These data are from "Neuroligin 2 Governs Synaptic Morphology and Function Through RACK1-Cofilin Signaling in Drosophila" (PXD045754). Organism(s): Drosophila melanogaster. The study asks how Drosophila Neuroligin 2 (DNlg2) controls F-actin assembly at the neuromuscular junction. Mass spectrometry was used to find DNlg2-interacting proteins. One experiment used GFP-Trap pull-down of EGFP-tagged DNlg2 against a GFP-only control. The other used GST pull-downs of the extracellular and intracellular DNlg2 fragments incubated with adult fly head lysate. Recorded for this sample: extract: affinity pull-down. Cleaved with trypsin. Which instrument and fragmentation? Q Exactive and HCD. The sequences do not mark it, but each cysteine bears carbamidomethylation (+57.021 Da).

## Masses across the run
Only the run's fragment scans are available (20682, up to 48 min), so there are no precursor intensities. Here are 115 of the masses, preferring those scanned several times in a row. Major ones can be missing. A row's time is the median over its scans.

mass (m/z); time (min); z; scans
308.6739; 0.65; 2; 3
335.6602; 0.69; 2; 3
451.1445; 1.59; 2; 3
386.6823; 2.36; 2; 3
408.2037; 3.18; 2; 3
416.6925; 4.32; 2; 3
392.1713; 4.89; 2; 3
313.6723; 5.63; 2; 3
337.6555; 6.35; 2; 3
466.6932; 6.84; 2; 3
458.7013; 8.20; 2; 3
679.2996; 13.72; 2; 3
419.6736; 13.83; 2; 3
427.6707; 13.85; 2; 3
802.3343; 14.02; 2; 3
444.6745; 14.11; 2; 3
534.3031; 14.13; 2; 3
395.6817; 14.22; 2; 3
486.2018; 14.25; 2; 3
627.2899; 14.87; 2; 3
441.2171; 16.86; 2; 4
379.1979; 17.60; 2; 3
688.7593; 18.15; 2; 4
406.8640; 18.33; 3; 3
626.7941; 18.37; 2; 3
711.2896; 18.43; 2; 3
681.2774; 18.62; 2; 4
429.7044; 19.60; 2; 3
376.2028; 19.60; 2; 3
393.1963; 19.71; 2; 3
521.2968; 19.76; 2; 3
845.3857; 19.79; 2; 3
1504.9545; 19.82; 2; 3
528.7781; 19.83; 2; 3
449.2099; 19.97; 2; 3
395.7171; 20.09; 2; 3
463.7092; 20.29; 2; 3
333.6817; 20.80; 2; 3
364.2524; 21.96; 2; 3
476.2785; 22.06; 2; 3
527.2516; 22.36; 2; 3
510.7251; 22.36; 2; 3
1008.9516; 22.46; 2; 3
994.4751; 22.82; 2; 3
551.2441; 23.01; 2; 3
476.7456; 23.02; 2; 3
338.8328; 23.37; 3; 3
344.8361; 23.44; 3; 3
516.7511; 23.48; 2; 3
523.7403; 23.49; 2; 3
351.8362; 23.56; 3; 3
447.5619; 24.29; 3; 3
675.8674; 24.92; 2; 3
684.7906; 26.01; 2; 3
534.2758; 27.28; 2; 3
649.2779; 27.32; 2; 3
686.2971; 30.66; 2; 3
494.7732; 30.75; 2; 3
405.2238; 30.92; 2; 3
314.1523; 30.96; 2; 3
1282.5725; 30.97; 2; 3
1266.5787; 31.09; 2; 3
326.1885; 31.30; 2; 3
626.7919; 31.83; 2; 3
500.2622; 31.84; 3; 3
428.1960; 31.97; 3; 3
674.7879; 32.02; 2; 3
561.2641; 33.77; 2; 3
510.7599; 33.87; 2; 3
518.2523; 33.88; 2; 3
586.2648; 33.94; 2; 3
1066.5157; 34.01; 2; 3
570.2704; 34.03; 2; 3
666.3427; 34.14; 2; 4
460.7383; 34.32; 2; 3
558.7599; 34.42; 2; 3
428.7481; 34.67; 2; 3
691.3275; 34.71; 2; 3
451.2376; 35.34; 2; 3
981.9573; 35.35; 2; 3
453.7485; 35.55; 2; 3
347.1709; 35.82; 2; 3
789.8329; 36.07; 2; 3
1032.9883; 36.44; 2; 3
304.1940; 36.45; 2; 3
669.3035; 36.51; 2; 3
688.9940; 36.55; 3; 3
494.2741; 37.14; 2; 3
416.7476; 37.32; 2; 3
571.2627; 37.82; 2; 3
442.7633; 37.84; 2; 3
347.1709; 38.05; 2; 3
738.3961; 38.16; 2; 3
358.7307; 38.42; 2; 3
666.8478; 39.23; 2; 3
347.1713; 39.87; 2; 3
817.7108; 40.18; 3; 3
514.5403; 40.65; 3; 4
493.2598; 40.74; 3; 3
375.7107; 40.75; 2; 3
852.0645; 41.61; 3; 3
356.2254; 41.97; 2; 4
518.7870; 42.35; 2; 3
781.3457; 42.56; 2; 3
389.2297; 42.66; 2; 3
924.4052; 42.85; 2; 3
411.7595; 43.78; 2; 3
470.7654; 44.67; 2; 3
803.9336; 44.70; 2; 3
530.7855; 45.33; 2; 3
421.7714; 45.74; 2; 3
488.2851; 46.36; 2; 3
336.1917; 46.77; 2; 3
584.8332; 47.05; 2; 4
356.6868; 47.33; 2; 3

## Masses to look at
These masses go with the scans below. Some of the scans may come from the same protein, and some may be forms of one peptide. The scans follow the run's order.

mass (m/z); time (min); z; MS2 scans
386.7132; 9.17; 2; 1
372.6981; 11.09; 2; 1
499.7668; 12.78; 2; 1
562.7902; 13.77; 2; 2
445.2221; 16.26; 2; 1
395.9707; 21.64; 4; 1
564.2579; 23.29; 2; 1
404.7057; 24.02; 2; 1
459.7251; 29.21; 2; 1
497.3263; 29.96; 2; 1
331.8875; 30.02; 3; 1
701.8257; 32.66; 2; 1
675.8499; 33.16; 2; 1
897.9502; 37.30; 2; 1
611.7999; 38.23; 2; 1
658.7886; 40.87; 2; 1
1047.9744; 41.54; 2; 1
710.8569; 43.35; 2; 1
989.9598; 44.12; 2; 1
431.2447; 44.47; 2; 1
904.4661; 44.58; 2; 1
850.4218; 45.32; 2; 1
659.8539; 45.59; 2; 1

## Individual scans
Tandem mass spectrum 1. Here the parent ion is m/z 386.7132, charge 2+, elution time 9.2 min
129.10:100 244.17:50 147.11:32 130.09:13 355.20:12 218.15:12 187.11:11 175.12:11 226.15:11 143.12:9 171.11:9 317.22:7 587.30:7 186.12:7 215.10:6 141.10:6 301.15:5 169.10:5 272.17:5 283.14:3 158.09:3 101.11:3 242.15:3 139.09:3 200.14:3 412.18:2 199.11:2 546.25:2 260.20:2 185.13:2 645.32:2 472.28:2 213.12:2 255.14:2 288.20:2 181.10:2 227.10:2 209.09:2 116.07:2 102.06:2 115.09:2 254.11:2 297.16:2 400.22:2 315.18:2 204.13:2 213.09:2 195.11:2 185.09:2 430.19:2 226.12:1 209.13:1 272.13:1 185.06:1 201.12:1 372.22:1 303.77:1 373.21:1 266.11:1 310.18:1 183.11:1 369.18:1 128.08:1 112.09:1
Peaks accounted for: 101.11 immonium K, 102.06 immonium E, 129.10 y1-H2O+, 130.09 y1-NH3+, 147.11 y1+, 169.10 b2-NH3+, 186.12 b2+, 226.15 y2-H2O+, 244.17 y2+, 283.14 b3-H2O+, 301.15 b3+, 355.20 y3-H2O+, 372.22 a4+, 373.21 y3+, 400.22 b4+, 472.28 y4+, 587.30 y5+
Assignment: GKDVEPK
Posterior probability: 99%
Protein: Large ribosomal subunit protein eL8 (RpL7A, P46223)

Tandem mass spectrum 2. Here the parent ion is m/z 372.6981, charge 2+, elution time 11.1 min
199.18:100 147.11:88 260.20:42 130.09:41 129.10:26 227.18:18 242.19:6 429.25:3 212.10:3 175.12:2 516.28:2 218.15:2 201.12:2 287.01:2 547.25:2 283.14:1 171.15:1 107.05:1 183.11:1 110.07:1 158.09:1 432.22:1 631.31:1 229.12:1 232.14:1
Peaks accounted for: 129.10 y1-H2O+, 130.09 y1-NH3+, 147.11 y1+, 201.12 a2+, 212.10 int PN, 218.15 y2+, 229.12 b2+, 283.14 int PNA, 429.25 y4+, 516.28 y5+, 631.31 y6+
Assignment: IDSPNAK
Posterior probability: 98%
Protein: Trifunctional enzyme subunit alpha, mitochondrial (Mtpalpha, Q9V397)

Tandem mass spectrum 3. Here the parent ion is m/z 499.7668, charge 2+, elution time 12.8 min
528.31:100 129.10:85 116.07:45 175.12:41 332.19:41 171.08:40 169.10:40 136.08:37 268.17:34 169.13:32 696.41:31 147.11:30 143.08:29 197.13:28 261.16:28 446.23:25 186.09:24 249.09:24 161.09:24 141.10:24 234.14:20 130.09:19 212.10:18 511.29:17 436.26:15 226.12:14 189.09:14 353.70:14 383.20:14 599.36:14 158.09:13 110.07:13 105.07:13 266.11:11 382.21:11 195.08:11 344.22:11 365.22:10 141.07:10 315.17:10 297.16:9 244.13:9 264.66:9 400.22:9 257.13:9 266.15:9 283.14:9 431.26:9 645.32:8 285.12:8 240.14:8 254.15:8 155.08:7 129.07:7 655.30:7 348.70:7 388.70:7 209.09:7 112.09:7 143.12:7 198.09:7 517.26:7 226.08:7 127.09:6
Peaks accounted for: 129.10 y1-H2O+, 130.09 y1-NH3+, 147.11 y1+, 161.09 a2+, 171.08 b2-H2O+, 189.09 b2+, 244.13 y2-NH3+, 261.16 y2+, 264.66 y5++, 266.15 int PAP, 268.17 int APV, 283.14 int NPA, 285.12 b3-H2O+, 315.17 y3-NH3+, 332.19 y3+, 348.70 y7++, 365.22 int PAPV, 382.21 int PVAN, 431.26 y4+, 436.26 int PAPVA, 511.29 y5-NH3+, 528.31 y5+, 599.36 y6+, 696.41 y7+
Assignment: STNPAPVANK
Posterior probability: 99%
Protein: Trifunctional enzyme subunit alpha, mitochondrial (Mtpalpha, Q9V397)

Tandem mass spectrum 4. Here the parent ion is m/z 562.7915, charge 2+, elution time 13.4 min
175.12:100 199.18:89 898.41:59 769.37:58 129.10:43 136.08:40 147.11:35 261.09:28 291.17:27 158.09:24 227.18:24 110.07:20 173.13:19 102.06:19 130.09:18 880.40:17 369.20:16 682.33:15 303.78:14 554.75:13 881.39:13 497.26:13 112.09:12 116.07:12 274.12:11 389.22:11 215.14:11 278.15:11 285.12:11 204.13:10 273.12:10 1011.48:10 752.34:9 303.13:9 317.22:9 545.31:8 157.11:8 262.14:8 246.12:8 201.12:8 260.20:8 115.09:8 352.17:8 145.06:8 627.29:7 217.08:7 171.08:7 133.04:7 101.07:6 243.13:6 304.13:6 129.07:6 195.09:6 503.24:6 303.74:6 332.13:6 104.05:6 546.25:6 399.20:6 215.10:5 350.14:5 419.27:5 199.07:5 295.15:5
Peaks accounted for: 101.07 immonium Q, 102.06 immonium E, 110.07 immonium H, 112.09 immonium R-NH3, 145.06 int SG, 157.11 y1-H2O+, 158.09 y1-NH3+, 175.12 y1+, 195.09 int GH, 199.07 int ES-H2O, 199.18 a2+, 215.14 int LE-CO, 217.08 int ES, 227.18 b2+, 243.13 int LE, 273.12 int SGQ, 295.15 y2-NH3+, 352.17 y3-NH3+, 369.20 y3+, 497.26 y4+, 682.33 y6+, 752.34 y7-NH3+, 769.37 y7+, 880.40 y8-H2O+, 881.39 y8-NH3+, 898.41 y8+
Assignment: LLESGQQGHR
Posterior probability: 99%
Protein: Chitinase-like protein Idgf3 (Idgf3, Q8MLZ7)

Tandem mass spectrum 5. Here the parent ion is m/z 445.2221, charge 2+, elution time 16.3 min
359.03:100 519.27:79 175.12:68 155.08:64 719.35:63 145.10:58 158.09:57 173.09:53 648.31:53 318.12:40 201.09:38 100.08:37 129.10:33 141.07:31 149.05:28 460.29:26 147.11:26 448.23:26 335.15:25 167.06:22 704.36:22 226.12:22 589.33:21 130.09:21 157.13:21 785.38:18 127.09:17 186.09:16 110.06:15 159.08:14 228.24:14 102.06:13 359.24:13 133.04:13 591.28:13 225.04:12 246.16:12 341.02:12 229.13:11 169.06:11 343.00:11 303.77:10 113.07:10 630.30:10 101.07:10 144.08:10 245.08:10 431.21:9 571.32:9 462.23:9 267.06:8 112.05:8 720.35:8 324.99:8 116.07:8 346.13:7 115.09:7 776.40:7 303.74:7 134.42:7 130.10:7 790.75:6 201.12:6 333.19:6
Peaks accounted for: 102.06 immonium E, 158.09 a2+, 169.06 b2-NH3+, 175.12 y1+, 186.09 b2+, 229.13 y2-NH3+, 246.16 y2+, 359.24 y3+, 460.29 y4+, 571.32 y5-H2O+, 589.33 y5+, 704.36 y6+
Assignment: NADETLAR
Posterior probability: 99%
Protein: Uncharacterized protein, isoform D (Dmel\CG18135, Q86BI9)

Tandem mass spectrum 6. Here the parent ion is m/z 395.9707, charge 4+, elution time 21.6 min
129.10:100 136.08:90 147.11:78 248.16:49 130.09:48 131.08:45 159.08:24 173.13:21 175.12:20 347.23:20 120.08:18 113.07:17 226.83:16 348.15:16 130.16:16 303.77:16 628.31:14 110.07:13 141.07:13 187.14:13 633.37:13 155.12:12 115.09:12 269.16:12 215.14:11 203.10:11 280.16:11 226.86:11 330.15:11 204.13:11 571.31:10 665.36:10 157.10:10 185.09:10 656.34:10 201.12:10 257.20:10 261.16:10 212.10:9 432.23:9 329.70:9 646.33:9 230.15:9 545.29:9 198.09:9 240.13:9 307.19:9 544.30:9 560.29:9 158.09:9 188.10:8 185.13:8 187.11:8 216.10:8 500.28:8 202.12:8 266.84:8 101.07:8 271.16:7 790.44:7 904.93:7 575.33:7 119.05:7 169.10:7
Peaks accounted for: 129.10 b2++, 130.09 y1-NH3+, 131.08 int SA-CO, 136.08 immonium Y, 141.07 int SA-H2O, 147.11 y1+, 157.10 int PS-CO, 159.08 int SA, 169.10 int VS-H2O, 173.13 int TV-CO, 185.09 int PS, 187.11 int VS, 188.10 int TN-CO, 198.09 int TN-H2O, 201.12 int TV, 202.12 b5+++, 216.10 int TN, 230.15 y2-H2O+, 248.16 y2+, 257.20 b2+, 330.15 int PSY-H2O, 347.23 y3+, 348.15 int PSY, 544.30 y5-H2O+, 545.29 y5-NH3+, 646.33 y6-NH3+, 790.44 b7+
Assignment: KKPSYVSAGTNTVTK
Posterior probability: 90%
Protein: Large ribosomal subunit protein eL8 (RpL7A, P46223)

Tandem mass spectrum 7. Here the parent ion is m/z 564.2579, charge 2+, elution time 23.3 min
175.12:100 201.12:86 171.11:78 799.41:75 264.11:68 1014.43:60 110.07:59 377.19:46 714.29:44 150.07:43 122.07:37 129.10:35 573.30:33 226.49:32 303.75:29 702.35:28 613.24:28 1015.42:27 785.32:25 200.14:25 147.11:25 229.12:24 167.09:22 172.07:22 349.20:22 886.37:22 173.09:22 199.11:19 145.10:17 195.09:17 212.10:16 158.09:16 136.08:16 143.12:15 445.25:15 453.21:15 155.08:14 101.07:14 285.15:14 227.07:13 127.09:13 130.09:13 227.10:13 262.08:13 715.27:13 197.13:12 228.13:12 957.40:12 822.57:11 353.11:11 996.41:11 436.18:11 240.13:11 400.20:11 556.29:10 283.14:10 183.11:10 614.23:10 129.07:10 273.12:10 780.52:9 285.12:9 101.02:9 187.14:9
Peaks accounted for: 136.08 immonium Y, 143.12 a2+, 158.09 y1-NH3+, 171.11 b2+, 175.12 y1+, 273.12 y2-NH3+, 436.18 y3-NH3+, 453.21 y3+, 613.24 y4+, 714.29 y5+, 785.32 y6+, 886.37 y7+, 957.40 y8+, 996.41 y9-H2O+, 1014.43 y9+
Assignment: IGATATCYDR
Posterior probability: 90%
Protein: Uncharacterized protein, isoform D (Dmel\CG18135, Q86BI9)

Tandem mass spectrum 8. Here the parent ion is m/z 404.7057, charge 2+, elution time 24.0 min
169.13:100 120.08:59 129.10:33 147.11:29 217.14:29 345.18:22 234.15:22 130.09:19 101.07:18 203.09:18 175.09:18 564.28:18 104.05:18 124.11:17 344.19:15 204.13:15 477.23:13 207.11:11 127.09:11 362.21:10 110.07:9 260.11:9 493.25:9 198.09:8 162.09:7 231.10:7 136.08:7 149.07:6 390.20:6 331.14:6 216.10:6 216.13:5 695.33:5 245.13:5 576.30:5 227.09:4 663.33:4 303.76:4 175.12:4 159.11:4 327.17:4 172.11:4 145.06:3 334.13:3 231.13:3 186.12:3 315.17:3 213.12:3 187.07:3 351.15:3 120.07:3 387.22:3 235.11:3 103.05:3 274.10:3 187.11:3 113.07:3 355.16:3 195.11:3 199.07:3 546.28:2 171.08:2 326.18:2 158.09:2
Peaks accounted for: 101.07 immonium Q, 104.05 immonium M, 129.10 y1-H2O+, 130.09 y1-NH3+, 147.11 y1+, 216.13 y2-H2O+, 217.14 a2+, 234.15 y2+, 245.13 b2+, 331.14 int AMQ, 334.13 int MAM, 344.19 y3-H2O+, 345.18 y3-NH3+, 362.21 y3+, 493.25 y4+, 546.28 y5-H2O+, 564.28 y5+, 695.33 y6+
Assignment: LMAMQSK
Posterior probability: 99%
Protein: Lectin30A (lectin-30A, Q6GV01)

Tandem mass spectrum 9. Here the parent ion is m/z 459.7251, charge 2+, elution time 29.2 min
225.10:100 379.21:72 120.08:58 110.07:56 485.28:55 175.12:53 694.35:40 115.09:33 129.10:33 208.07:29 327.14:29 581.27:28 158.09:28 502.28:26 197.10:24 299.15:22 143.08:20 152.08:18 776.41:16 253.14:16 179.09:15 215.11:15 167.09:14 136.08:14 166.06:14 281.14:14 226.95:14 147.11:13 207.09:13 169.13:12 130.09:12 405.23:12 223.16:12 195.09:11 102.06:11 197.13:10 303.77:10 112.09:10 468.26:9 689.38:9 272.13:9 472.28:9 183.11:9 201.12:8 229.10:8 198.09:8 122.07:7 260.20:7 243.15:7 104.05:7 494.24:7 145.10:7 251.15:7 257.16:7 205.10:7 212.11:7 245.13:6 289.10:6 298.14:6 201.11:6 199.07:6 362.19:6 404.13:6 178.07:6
Peaks accounted for: 110.07 immonium H, 112.09 immonium R-NH3, 120.08 immonium F, 158.09 y1-NH3+, 175.12 y1+, 183.11 int LS-H2O, 197.10 a2+, 201.12 int LS, 205.10 int FG, 207.09 b2-H2O+, 215.11 y2-NH3+, 223.16 int HL-CO, 225.10 b2+, 251.15 int HL, 362.19 y3-NH3+, 379.21 y3+, 494.24 y4+, 581.27 y5+, 694.35 y6+
Assignment: SHLSDFGR
Posterior probability: 99%
Protein: NADH dehydrogenase [ubiquinone] iron-sulfur protein 3, mitochondrial (ND-30, Q9VZU4)

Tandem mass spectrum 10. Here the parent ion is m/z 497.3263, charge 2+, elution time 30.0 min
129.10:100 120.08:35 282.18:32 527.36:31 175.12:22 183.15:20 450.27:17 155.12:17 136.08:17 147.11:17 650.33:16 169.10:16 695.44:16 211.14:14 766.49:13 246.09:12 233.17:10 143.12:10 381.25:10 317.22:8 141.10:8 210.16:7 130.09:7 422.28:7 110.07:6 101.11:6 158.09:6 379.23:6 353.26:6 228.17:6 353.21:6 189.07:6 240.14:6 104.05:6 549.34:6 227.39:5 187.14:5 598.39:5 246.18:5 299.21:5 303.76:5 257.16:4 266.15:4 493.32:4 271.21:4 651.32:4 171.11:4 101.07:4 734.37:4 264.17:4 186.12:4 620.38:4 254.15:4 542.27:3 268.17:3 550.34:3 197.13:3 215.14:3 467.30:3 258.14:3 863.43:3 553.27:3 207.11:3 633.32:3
Peaks accounted for: 101.11 a1+, 129.10 y1-H2O+, 130.09 y1-NH3+, 147.11 y1+, 210.16 b2-H2O+, 211.14 b2-NH3+, 228.17 b2+, 240.14 int APA, 246.18 y2+, 266.15 int PAP, 271.21 a3+, 282.18 b3-NH3+, 299.21 b3+, 317.22 y3+, 379.23 b4-NH3+, 381.25 int PLAV, 450.27 b5-NH3+, 467.30 b5+, 527.36 y5+, 549.34 int PAPLAV, 598.39 y6+, 695.44 y7+, 766.49 y8+
Assignment: KVAPAPLAVK
Posterior probability: 99%
Protein: Large ribosomal subunit protein eL8 (RpL7A, P46223)

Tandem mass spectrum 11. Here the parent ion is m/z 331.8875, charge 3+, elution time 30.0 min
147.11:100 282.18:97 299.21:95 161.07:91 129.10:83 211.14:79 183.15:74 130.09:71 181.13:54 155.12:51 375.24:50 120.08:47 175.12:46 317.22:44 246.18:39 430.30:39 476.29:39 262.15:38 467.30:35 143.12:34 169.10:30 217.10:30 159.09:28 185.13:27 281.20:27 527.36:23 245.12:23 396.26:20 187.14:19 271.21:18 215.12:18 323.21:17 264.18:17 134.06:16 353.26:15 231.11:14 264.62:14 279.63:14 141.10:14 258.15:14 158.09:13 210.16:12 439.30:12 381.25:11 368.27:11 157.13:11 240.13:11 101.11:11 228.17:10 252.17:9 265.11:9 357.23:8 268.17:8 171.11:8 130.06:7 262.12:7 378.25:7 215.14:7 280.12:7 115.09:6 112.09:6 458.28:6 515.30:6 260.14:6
The same neutral mass as scan 10, at another charge and at about the same time. The peaks in common include scan 10's b2+, b3+, b5+, y1+, y2+, y3+ and y5+.
Peaks accounted for: 101.11 a1+, 129.10 y1-H2O+, 130.09 y1-NH3+, 141.10 b3-H2O++, 143.12 int VA-CO, 147.11 y1+, 157.13 int LA-CO, 169.10 int AP, 171.11 int VA, 185.13 int LA, 210.16 b2-H2O+, 211.14 b2-NH3+, 228.17 b2+, 240.13 int APA, 246.18 y2+, 264.18 y5++, 268.17 int VAP, 271.21 a3+, 281.20 b3-H2O+, 282.18 b3-NH3+, 299.21 b3+, 317.22 y3+, 375.24 y8-NH3++, 378.25 b4-H2O+, 381.25 int PLAV, 396.26 b4+, 430.30 y4+, 439.30 a5+, 467.30 b5+, 527.36 y5+
Assignment: KVAPAPLAVK
Posterior probability: 99%
Protein: Large ribosomal subunit protein eL8 (RpL7A, P46223)

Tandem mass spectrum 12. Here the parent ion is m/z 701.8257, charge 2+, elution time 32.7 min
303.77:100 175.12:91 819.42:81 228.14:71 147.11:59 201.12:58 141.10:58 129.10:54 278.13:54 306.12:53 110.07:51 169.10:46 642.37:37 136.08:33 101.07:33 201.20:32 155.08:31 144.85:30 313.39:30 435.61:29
Peaks accounted for: none
Assignment: no reliable match

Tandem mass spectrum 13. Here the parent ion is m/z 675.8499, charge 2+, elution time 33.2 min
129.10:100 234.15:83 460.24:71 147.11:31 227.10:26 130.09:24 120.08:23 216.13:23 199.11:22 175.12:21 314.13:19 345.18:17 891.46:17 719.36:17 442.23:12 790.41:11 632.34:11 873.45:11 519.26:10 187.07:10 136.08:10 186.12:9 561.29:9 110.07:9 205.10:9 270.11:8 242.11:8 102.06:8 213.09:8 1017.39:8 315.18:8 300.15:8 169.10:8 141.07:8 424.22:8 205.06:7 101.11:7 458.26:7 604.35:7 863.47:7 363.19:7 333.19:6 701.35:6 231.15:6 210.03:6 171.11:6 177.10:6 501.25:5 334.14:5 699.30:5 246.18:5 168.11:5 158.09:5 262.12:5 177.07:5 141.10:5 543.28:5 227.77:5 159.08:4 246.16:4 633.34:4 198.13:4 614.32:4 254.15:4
Peaks accounted for: 101.11 a1+, 102.06 immonium E, 120.08 immonium F, 129.10 y1-H2O+, 130.09 y1-NH3+, 141.07 int SA-H2O, 147.11 y1+, 159.08 int SA, 168.11 b2-H2O+, 169.10 b2-NH3+, 171.11 int TP-CO, 177.10 int GF-CO, 186.12 b2+, 187.07 int GE, 199.11 int TP, 205.10 int GF, 216.13 y2-H2O+, 227.10 int PE, 234.15 y2+, 262.12 int GFG, 300.15 int GEL, 314.13 int PES, 315.18 b3-H2O+, 333.19 b3+, 334.14 int FGE, 345.18 y3-H2O+, 363.19 y3+, 442.23 y4-H2O+, 460.24 y4+, 501.25 b5-H2O+, 519.26 b5+, 543.28 y5-H2O+, 561.29 y5+, 604.35 a6+, 632.34 b6+, 701.35 y7-H2O+, 790.41 b8+, 873.45 b9-H2O+, 891.46 b9+
Assignment: KGFGELSATPESK
Posterior probability: 99%
Protein: Trifunctional enzyme subunit alpha, mitochondrial (Mtpalpha, Q9V397)

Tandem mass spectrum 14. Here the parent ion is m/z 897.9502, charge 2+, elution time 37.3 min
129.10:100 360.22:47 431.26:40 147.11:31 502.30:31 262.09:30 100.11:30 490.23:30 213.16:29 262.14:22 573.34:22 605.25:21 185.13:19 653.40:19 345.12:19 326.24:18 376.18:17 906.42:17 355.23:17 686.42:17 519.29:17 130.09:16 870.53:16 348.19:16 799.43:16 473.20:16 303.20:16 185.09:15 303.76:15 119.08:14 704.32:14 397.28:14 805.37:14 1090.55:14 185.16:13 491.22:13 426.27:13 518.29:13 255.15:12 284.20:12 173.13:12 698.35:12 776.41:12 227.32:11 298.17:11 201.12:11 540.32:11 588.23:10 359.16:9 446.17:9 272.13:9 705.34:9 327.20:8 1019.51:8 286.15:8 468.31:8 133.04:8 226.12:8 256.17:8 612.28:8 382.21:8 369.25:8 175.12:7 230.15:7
Peaks accounted for: 129.10 y1-H2O+, 130.09 y1-NH3+, 133.04 immonium C(cam), 147.11 y1+, 230.15 b2+, 262.14 y2+, 359.16 y3-NH3+, 376.18 y3+, 473.20 y4-NH3+, 490.23 y4+, 491.22 b4+, 588.23 y5-NH3+, 605.25 y5+, 704.32 y6+, 776.41 b7+, 805.37 y7+, 906.42 y8+, 1019.51 y9+, 1090.55 y10+
Assignment: KTCTTLALTTVDNNDK
Posterior probability: 99%
Protein: Large ribosomal subunit protein eL8 (RpL7A, P46223)

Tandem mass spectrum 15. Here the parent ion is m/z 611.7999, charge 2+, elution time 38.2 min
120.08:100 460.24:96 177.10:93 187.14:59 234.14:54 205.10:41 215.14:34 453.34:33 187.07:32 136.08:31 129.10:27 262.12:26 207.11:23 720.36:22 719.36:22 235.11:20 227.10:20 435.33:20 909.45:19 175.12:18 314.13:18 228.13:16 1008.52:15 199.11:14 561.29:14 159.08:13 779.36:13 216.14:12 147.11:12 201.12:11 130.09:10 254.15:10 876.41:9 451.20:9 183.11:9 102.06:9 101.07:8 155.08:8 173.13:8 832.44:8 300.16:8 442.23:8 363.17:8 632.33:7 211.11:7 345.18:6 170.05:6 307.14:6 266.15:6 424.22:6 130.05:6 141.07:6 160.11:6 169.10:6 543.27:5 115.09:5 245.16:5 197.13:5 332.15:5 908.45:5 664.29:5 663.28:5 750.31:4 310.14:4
Compared with scan 13, the neutral mass is about 128.10 Da lighter. The peaks in common include that scan's y1+, y2+, y4+ and y5+. Shifted by that mass: that scan's b3+ to 205.10 (b2+ here).
Peaks accounted for: 102.06 immonium E, 120.08 immonium F, 129.10 y1-H2O+, 130.09 y1-NH3+, 141.07 int SA-H2O, 147.11 y1+, 159.08 int SA, 173.13 int LS-CO, 177.10 a2+, 183.11 int LS-H2O, 187.07 int GE, 199.11 int TP, 201.12 int LS, 205.10 b2+, 227.10 int PE, 234.14 y2+, 262.12 b3+, 300.16 int GEL, 314.13 int PES, 345.18 y3-H2O+, 442.23 y4-H2O+, 460.24 y4+, 561.29 y5+, 632.33 y6+, 719.36 y7+, 832.44 y8+
Assignment: GFGELSATPESK
Posterior probability: 99%
Protein: Trifunctional enzyme subunit alpha, mitochondrial (Mtpalpha, Q9V397)

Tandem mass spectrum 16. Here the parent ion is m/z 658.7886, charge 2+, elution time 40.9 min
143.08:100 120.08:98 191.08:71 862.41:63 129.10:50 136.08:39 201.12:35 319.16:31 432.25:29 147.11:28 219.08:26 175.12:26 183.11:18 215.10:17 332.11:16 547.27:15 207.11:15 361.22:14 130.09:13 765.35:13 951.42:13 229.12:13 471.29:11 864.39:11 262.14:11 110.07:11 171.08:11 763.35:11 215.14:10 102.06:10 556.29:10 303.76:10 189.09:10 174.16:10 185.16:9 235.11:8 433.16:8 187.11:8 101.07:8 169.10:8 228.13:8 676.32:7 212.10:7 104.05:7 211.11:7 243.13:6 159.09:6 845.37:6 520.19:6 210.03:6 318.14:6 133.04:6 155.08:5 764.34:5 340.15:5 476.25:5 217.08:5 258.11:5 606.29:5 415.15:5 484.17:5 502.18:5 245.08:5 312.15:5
Peaks accounted for: 102.06 immonium E, 104.05 immonium M, 120.08 immonium F, 129.10 y1-H2O+, 130.09 y1-NH3+, 147.11 y1+, 191.08 a2+, 219.08 b2+, 262.14 y2+, 319.16 y3+, 332.11 int SED, 432.25 y4+, 433.16 int TSED, 547.27 y5+, 676.32 y6+, 763.35 y7+, 864.39 y8+, 951.42 y9+
Assignment: SMFSTSEDIGDK
Posterior probability: 99%
Protein: Probable cytochrome P450 6d4 (Cyp6d4, Q9VCW1)

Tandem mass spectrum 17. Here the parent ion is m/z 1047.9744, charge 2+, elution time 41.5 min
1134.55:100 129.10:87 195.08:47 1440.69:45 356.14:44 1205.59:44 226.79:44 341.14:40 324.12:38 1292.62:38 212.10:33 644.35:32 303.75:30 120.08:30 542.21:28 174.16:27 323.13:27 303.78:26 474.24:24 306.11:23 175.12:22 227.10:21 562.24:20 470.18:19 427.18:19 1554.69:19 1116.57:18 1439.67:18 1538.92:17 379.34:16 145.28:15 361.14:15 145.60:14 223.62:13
Peaks accounted for: 120.08 immonium F, 175.12 y1+, 195.08 b2-NH3+, 212.10 b2+, 227.10 int PE, 323.13 b3-H2O+, 324.12 b3-NH3+, 341.14 b3+, 356.14 int PEE, 427.18 int PEEA, 470.18 b4+, 474.24 y4+, 542.21 int PEEAD, 644.35 y6+, 1134.55 y10+, 1205.59 y11+, 1292.62 y12+, 1439.67 y13+, 1554.69 y14+
Assignment: NPEEADFSAPTYEAVGQNR
Posterior probability: 99%
Protein: Chitinase-like protein Idgf3 (Idgf3, Q8MLZ7)

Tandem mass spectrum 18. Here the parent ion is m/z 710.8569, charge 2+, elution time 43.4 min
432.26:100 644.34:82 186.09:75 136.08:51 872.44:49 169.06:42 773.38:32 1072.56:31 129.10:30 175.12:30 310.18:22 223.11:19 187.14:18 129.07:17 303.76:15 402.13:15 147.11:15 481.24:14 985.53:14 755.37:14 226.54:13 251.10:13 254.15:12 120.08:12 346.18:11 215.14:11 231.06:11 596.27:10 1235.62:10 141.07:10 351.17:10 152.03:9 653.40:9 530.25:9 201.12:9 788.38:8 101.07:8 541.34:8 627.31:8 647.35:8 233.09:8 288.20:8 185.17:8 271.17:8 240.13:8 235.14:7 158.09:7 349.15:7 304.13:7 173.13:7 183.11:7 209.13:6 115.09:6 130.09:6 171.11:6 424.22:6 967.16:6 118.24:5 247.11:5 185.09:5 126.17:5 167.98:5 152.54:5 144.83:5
Peaks accounted for: 101.07 immonium Q, 136.08 immonium Y, 158.09 a2+, 169.06 b2-NH3+, 173.13 int SL-CO, 175.12 y1+, 183.11 int SL-H2O, 186.09 b2+, 201.12 int SL, 223.11 int YS-CO, 233.09 int YS-H2O, 251.10 int YS, 271.17 y2-NH3+, 288.20 y2+, 349.15 b3+, 432.26 y4+, 530.25 y5-NH3+, 627.31 y6-NH3+, 644.34 y6+, 755.37 y7-H2O+, 773.38 y7+, 872.44 y8+, 985.53 y9+, 1072.56 y10+, 1235.62 y11+
Assignment: GQYSLVEPDGSIR
Posterior probability: 99%
Protein: Cuticular protein 62Bb, isoform A (Cpr62Bb, Q9W078)

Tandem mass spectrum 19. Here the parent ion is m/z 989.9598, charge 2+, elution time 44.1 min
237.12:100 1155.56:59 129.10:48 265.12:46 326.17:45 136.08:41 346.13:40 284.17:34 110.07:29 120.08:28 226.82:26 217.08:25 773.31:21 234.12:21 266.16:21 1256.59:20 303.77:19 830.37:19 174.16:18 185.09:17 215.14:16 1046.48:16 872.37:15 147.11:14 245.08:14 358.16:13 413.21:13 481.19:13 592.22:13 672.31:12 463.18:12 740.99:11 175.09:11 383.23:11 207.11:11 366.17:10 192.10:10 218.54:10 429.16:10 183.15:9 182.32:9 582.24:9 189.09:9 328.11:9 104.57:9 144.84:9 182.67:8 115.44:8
Peaks accounted for: 110.07 immonium H, 129.10 y1-H2O+, 136.08 immonium Y, 147.11 y1+, 189.09 int TD-CO, 215.14 int LT, 217.08 int TD, 237.12 a2+, 245.08 int DE, 265.12 b2+, 266.16 y2-H2O+, 284.17 y2+, 326.17 int PLD, 328.11 int TDE-H2O, 346.13 int TDE, 358.16 int DEL, 366.17 int EVH, 463.18 b4-H2O+, 481.19 b4+, 592.22 b5-H2O+, 672.31 y5+, 830.37 y7+, 1155.56 y10+, 1256.59 y11+
Assignment: TYTDELTPLDSACEVHK
Posterior probability: 99%
Protein: NADH dehydrogenase [ubiquinone] iron-sulfur protein 3, mitochondrial (ND-30, Q9VZU4)

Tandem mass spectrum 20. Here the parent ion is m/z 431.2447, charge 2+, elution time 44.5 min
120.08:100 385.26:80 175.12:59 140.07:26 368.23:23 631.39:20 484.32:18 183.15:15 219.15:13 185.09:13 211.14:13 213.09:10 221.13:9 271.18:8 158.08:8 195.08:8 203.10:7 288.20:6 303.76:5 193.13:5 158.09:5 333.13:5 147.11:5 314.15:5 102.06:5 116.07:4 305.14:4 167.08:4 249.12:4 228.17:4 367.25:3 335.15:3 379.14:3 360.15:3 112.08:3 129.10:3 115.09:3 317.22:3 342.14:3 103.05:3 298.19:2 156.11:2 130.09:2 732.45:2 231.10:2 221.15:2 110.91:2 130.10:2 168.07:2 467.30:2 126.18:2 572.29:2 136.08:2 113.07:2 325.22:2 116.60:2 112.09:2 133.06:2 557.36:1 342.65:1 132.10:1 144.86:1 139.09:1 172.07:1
Peaks accounted for: 102.06 a1+, 112.09 immonium R-NH3, 120.08 immonium F, 158.09 y1-NH3+, 175.12 y1+, 183.15 int PL-CO, 203.10 a2+, 211.14 int PL, 213.09 b2-H2O+, 221.13 int TF-CO, 231.10 b2+, 249.12 int TF, 271.18 y2-NH3+, 288.20 y2+, 360.15 b3-H2O+, 367.25 y3-H2O+, 368.23 y3-NH3+, 385.26 y3+, 467.30 y4-NH3+, 484.32 y4+, 631.39 y5+
Assignment: ETFVPLR
Posterior probability: 99%
Protein: Multifunctional fusion protein (P5CDh1, Q8T3P0)

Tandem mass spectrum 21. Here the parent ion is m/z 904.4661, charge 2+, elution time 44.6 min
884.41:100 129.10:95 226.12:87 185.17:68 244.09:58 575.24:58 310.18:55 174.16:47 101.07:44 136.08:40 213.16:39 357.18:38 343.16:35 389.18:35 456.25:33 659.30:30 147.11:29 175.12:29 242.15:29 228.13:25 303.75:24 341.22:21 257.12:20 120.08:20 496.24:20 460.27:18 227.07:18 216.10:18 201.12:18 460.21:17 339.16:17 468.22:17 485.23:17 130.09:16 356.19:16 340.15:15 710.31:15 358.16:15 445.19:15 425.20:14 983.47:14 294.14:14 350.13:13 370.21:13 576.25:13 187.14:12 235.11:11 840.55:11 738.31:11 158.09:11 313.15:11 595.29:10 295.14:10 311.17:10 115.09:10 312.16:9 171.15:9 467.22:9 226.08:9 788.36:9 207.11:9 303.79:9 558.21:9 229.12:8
Peaks accounted for: 101.07 immonium Q, 129.10 y1-H2O+, 130.09 y1-NH3+, 136.08 immonium Y, 147.11 y1+, 185.17 a2+, 213.16 b2+, 310.18 y2+, 341.22 b3+, 343.16 int VQD, 350.13 int YAD, 356.19 int QQV, 357.18 int QDL, 370.21 int LQQ, 389.18 int PQY, 425.20 y3+, 456.25 b4+, 485.23 int QDLQ, 496.24 y4+, 659.30 y5+, 884.41 y7+
Assignment: IVQDLQQVPQYADYK
Posterior probability: 99%
Protein: Enolase-phosphatase E1 (Enoph, Q9VN95)

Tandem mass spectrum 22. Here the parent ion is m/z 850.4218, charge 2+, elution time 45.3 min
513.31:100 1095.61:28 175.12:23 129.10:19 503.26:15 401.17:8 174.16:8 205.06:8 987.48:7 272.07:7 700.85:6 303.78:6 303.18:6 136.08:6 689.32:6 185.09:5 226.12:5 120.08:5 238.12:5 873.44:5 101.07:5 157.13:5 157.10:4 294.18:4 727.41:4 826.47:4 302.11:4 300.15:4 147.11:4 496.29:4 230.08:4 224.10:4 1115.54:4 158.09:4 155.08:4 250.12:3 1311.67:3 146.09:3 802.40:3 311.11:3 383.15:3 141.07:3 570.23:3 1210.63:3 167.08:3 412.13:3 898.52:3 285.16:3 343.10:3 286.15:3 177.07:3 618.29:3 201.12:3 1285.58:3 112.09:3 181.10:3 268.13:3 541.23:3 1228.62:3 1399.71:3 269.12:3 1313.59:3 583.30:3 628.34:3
Peaks accounted for: 101.07 immonium Q, 112.09 immonium R-NH3, 141.07 b2-CH4SO+, 155.08 int GP, 157.10 int PS-CO, 158.09 y1-NH3+, 167.08 int PS-H2O, 175.12 y1+, 177.07 a2+, 185.09 int PS, 205.06 b2+, 226.12 int PQ, 238.12 b3-CH4SO+, 302.11 b3+, 401.17 int PSTD, 496.29 y4-NH3+, 513.31 y4+, 583.30 int PTAVVD, 628.34 y5+, 727.41 y6+, 826.47 y7+, 1095.61 y10+, 1210.63 y11+, 1311.67 y12+
Assignment: M[Oxidation]GPSTDPTAVVDPQLR
Posterior probability: 98%
Protein: GH11762p (Dmel\CG9512, Q9VY05)
Further peaks fit a co-eluting peptide: QCANLQNAIADAEQR, 2+, precursor 851.40. Ions: 303.18 y2+, 689.32 y6+, 802.40 y7+, 873.44 y8+, 987.48 y9+, 1115.54 y10+, 1228.62 y11+

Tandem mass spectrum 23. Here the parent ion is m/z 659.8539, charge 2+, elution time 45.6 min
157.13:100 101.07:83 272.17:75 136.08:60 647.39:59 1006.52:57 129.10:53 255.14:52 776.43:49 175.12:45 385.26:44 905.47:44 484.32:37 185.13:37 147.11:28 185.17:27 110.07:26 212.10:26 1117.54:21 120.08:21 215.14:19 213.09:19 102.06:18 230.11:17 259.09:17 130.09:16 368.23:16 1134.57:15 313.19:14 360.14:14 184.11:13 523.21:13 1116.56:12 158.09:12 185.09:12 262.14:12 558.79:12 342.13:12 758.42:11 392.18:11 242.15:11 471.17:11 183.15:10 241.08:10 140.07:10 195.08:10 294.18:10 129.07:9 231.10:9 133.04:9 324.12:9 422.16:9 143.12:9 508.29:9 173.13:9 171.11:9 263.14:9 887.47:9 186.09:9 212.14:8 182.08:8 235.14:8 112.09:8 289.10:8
Peaks accounted for: 101.07 immonium Q, 102.06 immonium E, 112.09 immonium R-NH3, 136.08 immonium Y, 157.13 a2+, 158.09 y1-NH3+, 175.12 y1+, 185.13 b2+, 212.10 int QT-H2O, 213.09 int TE-H2O, 230.11 int QT, 231.10 int TE, 235.14 int YV-CO, 241.08 int EE-H2O, 242.15 int LQ, 255.14 y2-NH3+, 259.09 int EE, 263.14 int YV, 272.17 y2+, 313.19 b3+, 342.13 int TEE-H2O, 360.14 int TEE, 368.23 y3-NH3+, 385.26 y3+, 392.18 int EYV, 422.16 int EEY, 484.32 y4+, 523.21 int TEEY, 558.79 y9-H2O++, 647.39 y5+, 758.42 y6-H2O+, 776.43 y6+, 887.47 y7-H2O+, 905.47 y7+, 1006.52 y8+, 1116.56 y9-H2O+, 1117.54 y9-NH3+, 1134.57 y9+
Assignment: ALQTEEYVLPR
Posterior probability: 99%
Protein: Glutamine-dependent NAD(+) synthetase (Nadsyn, Q9VYA0)

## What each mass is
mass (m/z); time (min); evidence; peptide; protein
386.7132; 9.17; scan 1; GKDVEPK; RpL7A
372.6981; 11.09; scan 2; IDSPNAK; Mtpalpha
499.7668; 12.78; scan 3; STNPAPVANK; Mtpalpha
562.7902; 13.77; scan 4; LLESGQQGHR; Idgf3
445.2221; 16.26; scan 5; NADETLAR; Uncharacterized protein, isoform D (Q86BI9)
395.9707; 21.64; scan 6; KKPSYVSAGTNTVTK; RpL7A
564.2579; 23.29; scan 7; IGATATCYDR; Uncharacterized protein, isoform D (Q86BI9)
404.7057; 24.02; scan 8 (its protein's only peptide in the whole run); LMAMQSK; lectin-30A (rests on one peptide)
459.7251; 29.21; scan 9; SHLSDFGR; ND-30
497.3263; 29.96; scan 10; KVAPAPLAVK; RpL7A
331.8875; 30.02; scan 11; KVAPAPLAVK; RpL7A
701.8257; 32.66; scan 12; unassigned; -
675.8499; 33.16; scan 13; KGFGELSATPESK; Mtpalpha
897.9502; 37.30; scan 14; KTCTTLALTTVDNNDK; RpL7A
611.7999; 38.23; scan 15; GFGELSATPESK; Mtpalpha
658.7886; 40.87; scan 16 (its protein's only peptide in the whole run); SMFSTSEDIGDK; Cyp6d4 (rests on one peptide)
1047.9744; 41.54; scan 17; NPEEADFSAPTYEAVGQNR; Idgf3
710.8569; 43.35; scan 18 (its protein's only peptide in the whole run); GQYSLVEPDGSIR; Cpr62Bb (rests on one peptide)
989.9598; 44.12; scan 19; TYTDELTPLDSACEVHK; ND-30
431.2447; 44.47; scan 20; ETFVPLR; P5CDh1
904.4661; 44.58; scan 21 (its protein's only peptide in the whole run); IVQDLQQVPQYADYK; Enoph (rests on one peptide)
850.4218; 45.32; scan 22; M[Oxidation]GPSTDPTAVVDPQLR; GH11762p (Q9VY05)
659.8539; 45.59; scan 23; ALQTEEYVLPR; Nadsyn

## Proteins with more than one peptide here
- Scans 1, 6, 10, 11 and 14: 4 peptides of Large ribosomal subunit protein eL8 (RpL7A, P46223). These scans cover residues 16-25, 129-150 and 202-217 of its 271 residues.
- Scans 2, 3, 13 and 15: 4 peptides of Trifunctional enzyme subunit alpha, mitochondrial (Mtpalpha, Q9V397). These scans cover residues 41-50, 65-71 and 337-349 of its 783 residues.
- Scans 4 and 17: 2 peptides of Chitinase-like protein Idgf3 (Idgf3, Q8MLZ7). These scans cover residues 121-130 and 251-269 of its 441 residues.
- Scans 5 and 7: 2 peptides of Uncharacterized protein, isoform D (Dmel\CG18135, Q86BI9). These scans cover residues 414-421 and 732-741 of its 770 residues.
- Scans 9 and 19: 2 peptides of NADH dehydrogenase [ubiquinone] iron-sulfur protein 3, mitochondrial (ND-30, Q9VZU4). These scans cover residues 58-65 and 147-163 of its 265 residues.